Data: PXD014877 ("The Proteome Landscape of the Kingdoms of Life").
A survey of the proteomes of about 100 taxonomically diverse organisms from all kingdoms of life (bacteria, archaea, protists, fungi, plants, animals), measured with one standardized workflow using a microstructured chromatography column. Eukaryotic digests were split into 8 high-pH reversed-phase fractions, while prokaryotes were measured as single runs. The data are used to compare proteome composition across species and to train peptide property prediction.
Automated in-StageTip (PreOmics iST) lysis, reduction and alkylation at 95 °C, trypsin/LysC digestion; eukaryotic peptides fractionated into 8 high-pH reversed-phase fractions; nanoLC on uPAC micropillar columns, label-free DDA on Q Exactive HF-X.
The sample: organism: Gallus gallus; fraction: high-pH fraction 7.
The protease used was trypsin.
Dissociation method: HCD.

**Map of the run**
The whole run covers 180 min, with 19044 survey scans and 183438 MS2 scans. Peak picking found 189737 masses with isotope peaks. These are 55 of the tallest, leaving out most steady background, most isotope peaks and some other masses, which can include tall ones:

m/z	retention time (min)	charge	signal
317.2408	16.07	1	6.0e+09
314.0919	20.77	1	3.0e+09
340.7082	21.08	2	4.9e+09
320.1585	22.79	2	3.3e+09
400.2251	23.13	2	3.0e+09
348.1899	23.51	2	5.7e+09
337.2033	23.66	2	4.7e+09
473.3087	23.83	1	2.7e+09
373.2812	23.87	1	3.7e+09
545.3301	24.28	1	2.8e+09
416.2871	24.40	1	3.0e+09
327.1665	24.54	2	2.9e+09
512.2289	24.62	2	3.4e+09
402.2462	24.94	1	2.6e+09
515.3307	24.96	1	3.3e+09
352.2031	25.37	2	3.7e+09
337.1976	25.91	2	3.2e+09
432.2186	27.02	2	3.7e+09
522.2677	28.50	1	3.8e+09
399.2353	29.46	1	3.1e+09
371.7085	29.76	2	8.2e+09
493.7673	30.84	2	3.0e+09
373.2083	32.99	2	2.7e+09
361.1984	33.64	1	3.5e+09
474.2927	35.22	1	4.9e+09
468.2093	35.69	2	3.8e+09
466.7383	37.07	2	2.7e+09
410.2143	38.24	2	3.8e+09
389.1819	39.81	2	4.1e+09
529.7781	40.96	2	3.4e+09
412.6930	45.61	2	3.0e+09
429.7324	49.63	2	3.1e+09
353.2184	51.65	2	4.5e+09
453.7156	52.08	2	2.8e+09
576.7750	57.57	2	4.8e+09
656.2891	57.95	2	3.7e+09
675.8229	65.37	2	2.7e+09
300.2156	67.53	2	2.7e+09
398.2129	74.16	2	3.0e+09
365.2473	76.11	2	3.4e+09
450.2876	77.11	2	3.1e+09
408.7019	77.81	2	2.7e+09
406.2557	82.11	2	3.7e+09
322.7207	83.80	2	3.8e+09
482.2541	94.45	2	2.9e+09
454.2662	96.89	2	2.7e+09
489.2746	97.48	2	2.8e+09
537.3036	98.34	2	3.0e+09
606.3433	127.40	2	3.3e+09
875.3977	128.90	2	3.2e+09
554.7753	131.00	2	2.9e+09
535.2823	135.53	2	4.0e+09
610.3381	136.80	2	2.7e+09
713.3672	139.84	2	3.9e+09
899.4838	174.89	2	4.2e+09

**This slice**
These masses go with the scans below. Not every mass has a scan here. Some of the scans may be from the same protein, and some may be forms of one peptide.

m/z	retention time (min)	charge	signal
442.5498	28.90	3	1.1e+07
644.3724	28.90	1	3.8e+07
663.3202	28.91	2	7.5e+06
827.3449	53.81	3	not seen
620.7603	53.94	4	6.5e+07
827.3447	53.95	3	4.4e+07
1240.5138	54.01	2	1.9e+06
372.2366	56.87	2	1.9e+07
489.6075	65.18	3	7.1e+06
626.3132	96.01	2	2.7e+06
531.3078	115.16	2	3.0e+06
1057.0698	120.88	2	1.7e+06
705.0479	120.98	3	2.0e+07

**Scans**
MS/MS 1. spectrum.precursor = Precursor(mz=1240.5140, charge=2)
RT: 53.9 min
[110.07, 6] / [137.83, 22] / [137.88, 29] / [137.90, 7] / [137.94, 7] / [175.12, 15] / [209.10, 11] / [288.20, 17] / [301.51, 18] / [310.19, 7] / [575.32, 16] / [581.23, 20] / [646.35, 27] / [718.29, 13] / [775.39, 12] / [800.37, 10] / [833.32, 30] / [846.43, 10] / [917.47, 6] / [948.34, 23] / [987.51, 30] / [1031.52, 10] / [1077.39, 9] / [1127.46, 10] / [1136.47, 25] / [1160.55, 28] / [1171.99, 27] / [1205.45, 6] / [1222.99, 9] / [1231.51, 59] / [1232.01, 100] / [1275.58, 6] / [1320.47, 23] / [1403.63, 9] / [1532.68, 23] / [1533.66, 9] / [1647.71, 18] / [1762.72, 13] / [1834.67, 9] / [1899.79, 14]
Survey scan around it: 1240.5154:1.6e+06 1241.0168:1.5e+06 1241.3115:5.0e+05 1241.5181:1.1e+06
Candidate peptides:
1) HAENEHDDEQDENAAEASAELR	near certain
From: Moesin (MSN, A0A1D5NYK7)
Identified fragments:
m/z 110.07: immonium H
m/z 175.12: y1
m/z 209.10: b2
m/z 288.20: y2
m/z 575.32: y5
m/z 581.23: b5
m/z 646.35: y6
m/z 718.29: b6
m/z 775.39: y7
m/z 833.32: b7
m/z 846.43: y8
m/z 917.47: y9
m/z 948.34: b8
m/z 1031.52: y10
m/z 1077.39: b9
m/z 1127.46: y20-H2O(2+)
m/z 1136.47: y20(2+)
m/z 1160.55: y11
m/z 1171.99: y21(2+)
m/z 1205.45: b10
m/z 1231.51: prec-H2O(2+)
m/z 1232.01: prec-NH3(2+)
m/z 1275.58: y12
m/z 1320.47: b11
m/z 1403.63: y13
m/z 1532.68: y14
m/z 1647.71: y15
m/z 1762.72: y16
m/z 1834.67: b16
m/z 1899.79: y17

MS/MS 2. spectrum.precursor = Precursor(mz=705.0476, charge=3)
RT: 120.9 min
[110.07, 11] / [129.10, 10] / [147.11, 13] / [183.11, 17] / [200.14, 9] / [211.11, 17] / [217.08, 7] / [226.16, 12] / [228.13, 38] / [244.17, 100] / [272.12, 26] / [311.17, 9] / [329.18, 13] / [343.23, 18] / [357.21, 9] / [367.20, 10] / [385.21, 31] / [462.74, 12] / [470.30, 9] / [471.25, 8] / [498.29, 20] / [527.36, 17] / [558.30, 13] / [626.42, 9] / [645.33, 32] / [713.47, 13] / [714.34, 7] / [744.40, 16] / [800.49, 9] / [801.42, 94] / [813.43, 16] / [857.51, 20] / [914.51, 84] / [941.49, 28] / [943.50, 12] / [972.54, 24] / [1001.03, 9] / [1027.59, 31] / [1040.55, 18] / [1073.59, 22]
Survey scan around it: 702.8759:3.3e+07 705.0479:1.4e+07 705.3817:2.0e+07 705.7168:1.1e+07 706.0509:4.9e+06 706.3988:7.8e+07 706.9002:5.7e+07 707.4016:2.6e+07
Candidate peptides:
1) LNTLAHYQVTDGSSVALVPK	near certain
From: Plexin A1 (PLXNA1, A0A8V0ZNY6)
Identified fragments:
m/z 110.07: immonium H
m/z 129.10: y1-H2O
m/z 147.11: y1
m/z 200.14: a2
m/z 211.11: b2-NH3
m/z 217.08: int TD
m/z 226.16: y2-H2O
m/z 228.13: b2
m/z 244.17: y2
m/z 311.17: b3-H2O
m/z 329.18: b3
m/z 343.23: y3
m/z 462.74: b8-NH3(2+)
m/z 471.25: b8(2+)
m/z 527.36: y5
m/z 626.42: y6
m/z 800.49: y8
m/z 813.43: b7
m/z 857.51: y9
m/z 941.49: b8
m/z 943.50: y18(2+)
m/z 972.54: y10
m/z 1040.55: b9
m/z 1073.59: y11

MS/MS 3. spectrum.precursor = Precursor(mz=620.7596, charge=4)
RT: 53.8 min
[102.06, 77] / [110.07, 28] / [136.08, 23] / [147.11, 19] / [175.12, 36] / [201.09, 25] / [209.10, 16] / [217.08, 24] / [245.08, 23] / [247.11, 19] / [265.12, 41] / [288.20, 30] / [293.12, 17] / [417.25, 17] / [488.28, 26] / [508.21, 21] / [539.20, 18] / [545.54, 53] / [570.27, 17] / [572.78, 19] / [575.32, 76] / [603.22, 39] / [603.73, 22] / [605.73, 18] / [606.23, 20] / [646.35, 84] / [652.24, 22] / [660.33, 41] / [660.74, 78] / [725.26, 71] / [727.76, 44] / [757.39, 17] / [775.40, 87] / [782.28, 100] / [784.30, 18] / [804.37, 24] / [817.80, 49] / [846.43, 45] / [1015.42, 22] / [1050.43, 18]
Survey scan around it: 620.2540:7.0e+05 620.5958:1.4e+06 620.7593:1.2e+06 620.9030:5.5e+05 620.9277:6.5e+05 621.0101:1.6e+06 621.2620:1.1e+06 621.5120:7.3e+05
Same neutral mass as scan 1, at another charge and at about the same time. Recurring here: scan 1's b2, y1, y2, y5, y6, y7 and y8.
Candidate peptides:
1) HAENEHDDEQDENAAEASAELR	near certain
From: Moesin (MSN, A0A1D5NYK7)
Identified fragments:
m/z 102.06: immonium E
m/z 110.07: immonium H
m/z 175.12: y1
m/z 201.09: int AE
m/z 209.10: b2
m/z 217.08: int DE-CO
m/z 245.08: int DE
m/z 288.20: y2
m/z 417.25: y3
m/z 488.28: y4
m/z 539.20: b9(2+)
m/z 545.54: b14(3+)
m/z 575.32: y5
m/z 646.35: y6
m/z 660.74: b11(2+)
m/z 725.26: b12(2+)
m/z 757.39: y7-H2O
m/z 775.40: y7
m/z 782.28: b13(2+)
m/z 817.80: b14(2+)
m/z 846.43: y8

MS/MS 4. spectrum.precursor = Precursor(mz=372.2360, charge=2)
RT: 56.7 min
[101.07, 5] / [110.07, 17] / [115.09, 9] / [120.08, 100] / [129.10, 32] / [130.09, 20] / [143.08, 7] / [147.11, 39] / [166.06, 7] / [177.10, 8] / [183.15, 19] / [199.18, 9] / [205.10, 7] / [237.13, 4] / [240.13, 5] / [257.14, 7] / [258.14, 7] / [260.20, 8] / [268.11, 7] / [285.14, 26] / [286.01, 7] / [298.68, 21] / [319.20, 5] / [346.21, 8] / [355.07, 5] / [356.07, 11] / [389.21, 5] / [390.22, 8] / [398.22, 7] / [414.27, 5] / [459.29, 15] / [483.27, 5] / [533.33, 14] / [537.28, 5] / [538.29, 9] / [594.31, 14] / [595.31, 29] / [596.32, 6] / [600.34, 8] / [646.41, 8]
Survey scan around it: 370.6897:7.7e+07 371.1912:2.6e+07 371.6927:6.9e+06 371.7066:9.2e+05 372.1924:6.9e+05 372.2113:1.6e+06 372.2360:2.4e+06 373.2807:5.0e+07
Candidate peptides:
1) PITLTAK	toss-up
2) PITTALK	toss-up
3) PLLTTAK	long shot
The evidence is split between these peptides.
From: Plexin A1 (PLXNA1, A0A8V0ZNY6) (or a close relative), if the peptide is right
Identified fragments, taking the likeliest candidate:
m/z 129.10: y1-H2O
m/z 130.09: y1-NH3
m/z 147.11: y1
m/z 183.15: a2
m/z 319.20: y3
m/z 414.27: y4-H2O
m/z 533.33: y5
m/z 646.41: y6

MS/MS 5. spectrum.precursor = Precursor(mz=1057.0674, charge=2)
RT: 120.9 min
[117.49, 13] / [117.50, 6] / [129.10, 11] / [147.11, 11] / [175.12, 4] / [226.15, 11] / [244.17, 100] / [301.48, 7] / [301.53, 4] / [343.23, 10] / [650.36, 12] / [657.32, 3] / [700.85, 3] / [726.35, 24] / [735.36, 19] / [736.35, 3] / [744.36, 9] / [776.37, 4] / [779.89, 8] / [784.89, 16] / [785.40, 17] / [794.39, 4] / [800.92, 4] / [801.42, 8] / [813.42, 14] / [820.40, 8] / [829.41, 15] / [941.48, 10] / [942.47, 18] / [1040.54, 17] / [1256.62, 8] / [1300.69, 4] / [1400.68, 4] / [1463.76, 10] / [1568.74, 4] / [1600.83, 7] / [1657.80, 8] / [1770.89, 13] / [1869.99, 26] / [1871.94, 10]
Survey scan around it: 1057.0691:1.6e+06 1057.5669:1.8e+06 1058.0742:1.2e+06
Same neutral mass as scan 2, in a different charge state and at about the same time. Shared peaks include that scan's b7, b8, b9, y1, y2 and y3.
Candidate peptides:
1) LNTLAHYQVTDGSSVALVPK	near certain
From: Plexin A1 (PLXNA1, A0A8V0ZNY6)
Identified fragments:
m/z 129.10: y1-H2O
m/z 147.11: y1
m/z 226.15: y2-H2O
m/z 244.17: y2
m/z 343.23: y3
m/z 650.36: b6
m/z 657.32: b12(2+)
m/z 700.85: b13(2+)
m/z 735.36: b14-H2O(2+)
m/z 744.36: b14(2+)
m/z 784.89: b15-H2O(2+)
m/z 800.92: y15(2+)
m/z 813.42: b7
m/z 820.40: b16-H2O(2+)
m/z 829.41: b16(2+)
m/z 941.48: b8
m/z 1040.54: b9
m/z 1256.62: b11
m/z 1300.69: y13
m/z 1400.68: b13
m/z 1463.76: y14
m/z 1568.74: b15-H2O
m/z 1600.83: y15
m/z 1657.80: b16
m/z 1770.89: b17
m/z 1869.99: b18

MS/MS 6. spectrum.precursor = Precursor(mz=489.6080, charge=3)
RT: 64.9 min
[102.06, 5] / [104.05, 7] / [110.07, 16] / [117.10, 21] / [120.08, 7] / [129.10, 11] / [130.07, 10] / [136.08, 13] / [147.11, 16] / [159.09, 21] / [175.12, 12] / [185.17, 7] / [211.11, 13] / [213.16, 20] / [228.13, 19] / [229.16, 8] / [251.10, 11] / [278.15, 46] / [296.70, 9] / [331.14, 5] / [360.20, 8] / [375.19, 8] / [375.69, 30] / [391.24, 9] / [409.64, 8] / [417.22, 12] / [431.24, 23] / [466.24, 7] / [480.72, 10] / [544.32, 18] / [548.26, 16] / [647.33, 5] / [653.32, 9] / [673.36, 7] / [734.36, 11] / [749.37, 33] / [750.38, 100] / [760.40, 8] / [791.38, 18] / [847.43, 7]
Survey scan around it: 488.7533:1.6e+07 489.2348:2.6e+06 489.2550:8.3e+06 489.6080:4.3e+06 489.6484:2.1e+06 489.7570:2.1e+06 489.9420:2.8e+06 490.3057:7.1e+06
Candidate peptides:
1) HLK(+57.02)ALSSELANAR	toss-up
2) H(+57.02)LKALSSELANAR	long shot
3) (+57.02)-HLKALSSELANAR	long shot
The fragments leave the site open.
From: Moesin (MSN, A0A1D5NYK7), if the peptide is right
Identified fragments, taking the likeliest candidate:
m/z 102.06: immonium E
m/z 110.07: immonium H
m/z 175.12: y1
m/z 360.20: y3
m/z 431.24: y4
m/z 544.32: y5
m/z 673.36: y6
m/z 760.40: y7
m/z 847.43: y8

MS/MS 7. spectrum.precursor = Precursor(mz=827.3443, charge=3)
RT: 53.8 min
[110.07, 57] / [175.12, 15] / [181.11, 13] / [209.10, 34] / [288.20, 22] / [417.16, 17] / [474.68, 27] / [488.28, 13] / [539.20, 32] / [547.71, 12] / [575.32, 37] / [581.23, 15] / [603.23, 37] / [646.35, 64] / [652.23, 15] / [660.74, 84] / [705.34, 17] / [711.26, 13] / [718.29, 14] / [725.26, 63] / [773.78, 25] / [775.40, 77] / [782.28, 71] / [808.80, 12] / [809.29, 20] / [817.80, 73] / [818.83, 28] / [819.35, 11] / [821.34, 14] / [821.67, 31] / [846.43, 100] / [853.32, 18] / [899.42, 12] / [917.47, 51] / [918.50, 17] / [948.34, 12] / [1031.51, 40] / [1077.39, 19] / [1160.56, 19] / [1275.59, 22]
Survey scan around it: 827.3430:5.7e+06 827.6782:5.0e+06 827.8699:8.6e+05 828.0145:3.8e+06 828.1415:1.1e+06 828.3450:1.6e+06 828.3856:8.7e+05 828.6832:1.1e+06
Same neutral mass as scan 3, in a different charge state and at about the same time. Recurring here: that scan's b14(2+), y1, y2, y4, y5, y6, y7 and y8.
Candidate peptides:
1) HAENEHDDEQDENAAEASAELR	near certain
From: Moesin (MSN, A0A1D5NYK7)
Identified fragments:
m/z 110.07: immonium H
m/z 175.12: y1
m/z 181.11: a2
m/z 209.10: b2
m/z 288.20: y2
m/z 417.16: b7(2+)
m/z 474.68: b8(2+)
m/z 488.28: y4
m/z 539.20: b9(2+)
m/z 575.32: y5
m/z 581.23: b5
m/z 603.23: b10(2+)
m/z 646.35: y6
m/z 652.23: b11-NH3(2+)
m/z 660.74: b11(2+)
m/z 718.29: b6
m/z 725.26: b12(2+)
m/z 773.78: b13-NH3(2+)
m/z 775.40: y7
m/z 782.28: b13(2+)
m/z 808.80: b14-H2O(2+)
m/z 809.29: b14-NH3(2+)
m/z 817.80: b14(2+)
m/z 821.34: prec-H2O(3+)
m/z 821.67: prec-NH3(3+)
m/z 846.43: y8
m/z 853.32: b15(2+)
m/z 917.47: y9
m/z 948.34: b8
m/z 1031.51: y10
m/z 1077.39: b9
m/z 1160.56: y11
m/z 1275.59: y12

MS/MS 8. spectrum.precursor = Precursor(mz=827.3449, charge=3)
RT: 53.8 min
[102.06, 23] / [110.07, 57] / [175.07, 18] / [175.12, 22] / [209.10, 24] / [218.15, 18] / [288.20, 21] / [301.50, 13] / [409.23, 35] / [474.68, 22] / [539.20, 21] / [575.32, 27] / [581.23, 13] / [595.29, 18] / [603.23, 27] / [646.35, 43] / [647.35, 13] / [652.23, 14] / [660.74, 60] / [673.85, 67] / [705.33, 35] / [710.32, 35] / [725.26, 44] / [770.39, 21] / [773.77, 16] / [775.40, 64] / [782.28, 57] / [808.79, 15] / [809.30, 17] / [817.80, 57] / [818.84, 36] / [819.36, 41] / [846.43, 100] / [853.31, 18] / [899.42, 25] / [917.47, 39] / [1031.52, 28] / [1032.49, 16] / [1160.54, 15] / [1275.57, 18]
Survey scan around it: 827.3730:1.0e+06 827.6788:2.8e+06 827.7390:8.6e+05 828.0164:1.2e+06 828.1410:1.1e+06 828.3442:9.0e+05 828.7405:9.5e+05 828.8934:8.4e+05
Same neutral mass as scan 1, at another charge and at about the same time. Recurring here: that scan's y2, y5, y6, y7, y8, y9, y10 and y12.
Candidate peptides:
1) HAENEHDDEQDENAAEASAELR	near certain
From: Moesin (MSN, A0A1D5NYK7)
Identified fragments:
m/z 102.06: immonium E
m/z 110.07: immonium H
m/z 175.12: y1
m/z 209.10: b2
m/z 288.20: y2
m/z 474.68: b8(2+)
m/z 539.20: b9(2+)
m/z 575.32: y5
m/z 581.23: b5
m/z 603.23: b10(2+)
m/z 646.35: y6
m/z 652.23: b11-NH3(2+)
m/z 660.74: b11(2+)
m/z 725.26: b12(2+)
m/z 773.77: b13-NH3(2+)
m/z 775.40: y7
m/z 782.28: b13(2+)
m/z 808.79: b14-H2O(2+)
m/z 817.80: b14(2+)
m/z 846.43: y8
m/z 853.31: b15(2+)
m/z 917.47: y9
m/z 1031.52: y10
m/z 1275.57: y12

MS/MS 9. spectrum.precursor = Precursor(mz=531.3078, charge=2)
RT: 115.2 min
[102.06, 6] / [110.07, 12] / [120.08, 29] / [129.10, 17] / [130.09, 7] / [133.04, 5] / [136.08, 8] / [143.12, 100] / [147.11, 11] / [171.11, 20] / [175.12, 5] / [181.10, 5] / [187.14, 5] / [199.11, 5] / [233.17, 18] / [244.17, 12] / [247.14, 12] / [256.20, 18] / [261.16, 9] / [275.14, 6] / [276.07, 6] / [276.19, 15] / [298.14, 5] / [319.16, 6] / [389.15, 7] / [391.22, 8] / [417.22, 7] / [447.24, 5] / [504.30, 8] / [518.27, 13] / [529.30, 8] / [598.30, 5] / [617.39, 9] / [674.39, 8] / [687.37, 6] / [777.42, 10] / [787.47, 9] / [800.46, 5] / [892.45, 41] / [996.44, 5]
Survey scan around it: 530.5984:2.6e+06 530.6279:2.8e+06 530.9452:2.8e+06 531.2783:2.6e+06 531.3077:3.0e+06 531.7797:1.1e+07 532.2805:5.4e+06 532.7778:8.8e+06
Candidate peptides:
1) LFIGTPIDGK isolated at M+1	very likely
From: Plexin A1 (PLXNA1, A0A8V0ZNY6)
Identified fragments:
m/z 120.08: immonium F
m/z 129.10: y1-H2O
m/z 130.09: y1-NH3
m/z 147.11: y1
m/z 233.17: a2
m/z 261.16: b2
m/z 319.16: y3
m/z 529.30: y5
m/z 687.37: y7
m/z 800.46: y8

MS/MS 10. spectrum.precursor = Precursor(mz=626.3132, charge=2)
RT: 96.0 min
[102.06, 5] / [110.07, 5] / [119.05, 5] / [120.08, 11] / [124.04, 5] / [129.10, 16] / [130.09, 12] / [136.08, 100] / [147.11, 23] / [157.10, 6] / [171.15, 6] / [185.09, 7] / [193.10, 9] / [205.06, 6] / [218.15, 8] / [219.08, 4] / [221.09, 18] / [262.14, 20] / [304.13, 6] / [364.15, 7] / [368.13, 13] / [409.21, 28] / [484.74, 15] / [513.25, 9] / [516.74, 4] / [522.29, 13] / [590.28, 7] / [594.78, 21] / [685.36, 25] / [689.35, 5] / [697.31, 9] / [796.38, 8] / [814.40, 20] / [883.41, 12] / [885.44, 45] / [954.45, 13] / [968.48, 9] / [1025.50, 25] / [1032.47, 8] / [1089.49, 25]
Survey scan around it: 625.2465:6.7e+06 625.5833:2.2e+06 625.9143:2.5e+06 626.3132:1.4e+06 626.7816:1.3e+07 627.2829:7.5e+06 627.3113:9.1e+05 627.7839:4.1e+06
Candidate peptides:
1) SPIASVSFGAC(+57.02)R	very likely
From: DNA oxidative demethylase ALKBH2 (ALKBH2, Q6NS38, Homo sapiens)
Identified fragments:
m/z 120.08: immonium F
m/z 157.10: a2
m/z 185.09: b2
m/z 697.31: y6
m/z 796.38: y7
m/z 883.41: y8
m/z 954.45: y9
Probable co-eluting peptide: YGM(+15.99)AEYLFDK (2+), giving y1 147.11, b2 221.09, y2 262.14, b3 368.13, y3 409.21, y4 522.29, y5 685.36, y6 814.40, y7 885.44, y8 1032.47, y9 1089.49

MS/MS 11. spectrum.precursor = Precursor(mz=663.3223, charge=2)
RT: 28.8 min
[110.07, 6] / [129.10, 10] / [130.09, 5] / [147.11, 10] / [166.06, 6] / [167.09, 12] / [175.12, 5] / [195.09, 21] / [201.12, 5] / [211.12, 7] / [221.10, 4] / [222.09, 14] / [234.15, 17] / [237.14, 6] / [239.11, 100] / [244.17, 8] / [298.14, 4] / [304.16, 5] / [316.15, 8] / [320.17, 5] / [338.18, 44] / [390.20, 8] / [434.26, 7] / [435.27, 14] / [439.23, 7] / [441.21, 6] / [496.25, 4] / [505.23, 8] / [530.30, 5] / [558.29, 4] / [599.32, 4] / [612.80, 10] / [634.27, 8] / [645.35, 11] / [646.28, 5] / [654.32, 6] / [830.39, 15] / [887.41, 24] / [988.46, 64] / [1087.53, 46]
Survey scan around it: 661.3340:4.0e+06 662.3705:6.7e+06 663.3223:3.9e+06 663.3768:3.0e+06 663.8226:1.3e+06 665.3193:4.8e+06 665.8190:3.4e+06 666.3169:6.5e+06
Candidate peptides:
1) THVTGPVEDNEK	near certain
From: Plexin A1 (PLXNA1, A0A8V0ZNY6)
Identified fragments:
m/z 110.07: immonium H
m/z 129.10: y1-H2O
m/z 130.09: y1-NH3
m/z 147.11: y1
m/z 201.12: int VT
m/z 211.12: a2
m/z 221.10: b2-H2O
m/z 237.14: int HV
m/z 239.11: b2
m/z 320.17: b3-H2O
m/z 338.18: b3
m/z 390.20: y3
m/z 439.23: b4
m/z 496.25: b5
m/z 505.23: y4
m/z 612.80: y11(2+)
m/z 634.27: y5
m/z 654.32: prec-H2O(2+)
m/z 830.39: y7
m/z 887.41: y8
m/z 988.46: y9
m/z 1087.53: y10

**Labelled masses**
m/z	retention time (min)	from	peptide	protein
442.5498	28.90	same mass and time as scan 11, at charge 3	THVTGPVEDNEK	PLXNA1
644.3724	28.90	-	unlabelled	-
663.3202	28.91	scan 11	THVTGPVEDNEK	PLXNA1
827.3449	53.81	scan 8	HAENEHDDEQDENAAEASAELR	MSN
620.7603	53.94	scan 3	HAENEHDDEQDENAAEASAELR	MSN
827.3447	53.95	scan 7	HAENEHDDEQDENAAEASAELR	MSN
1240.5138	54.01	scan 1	HAENEHDDEQDENAAEASAELR	MSN
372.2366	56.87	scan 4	PITLTAK (only a guess)	PLXNA1 (or a close relative), if the peptide is right
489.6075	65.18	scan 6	HLK(+57.02)ALSSELANAR (only a guess)	MSN, if the peptide is right
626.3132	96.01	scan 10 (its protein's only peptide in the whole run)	SPIASVSFGAC(+57.02)R	ALKBH2 (rests on one peptide)
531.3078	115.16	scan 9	LFIGTPIDGK isolated at M+1	PLXNA1
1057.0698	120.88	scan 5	LNTLAHYQVTDGSSVALVPK	PLXNA1
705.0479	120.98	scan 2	LNTLAHYQVTDGSSVALVPK	PLXNA1

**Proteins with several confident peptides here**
- Scans 2, 5, 9 and 11: 3 peptides of Plexin A1 (PLXNA1, A0A8V0ZNY6). These scans cover residues 88-99, 188-197 and 1612-1631 of its 1924 residues. Scan 4 may belong here too.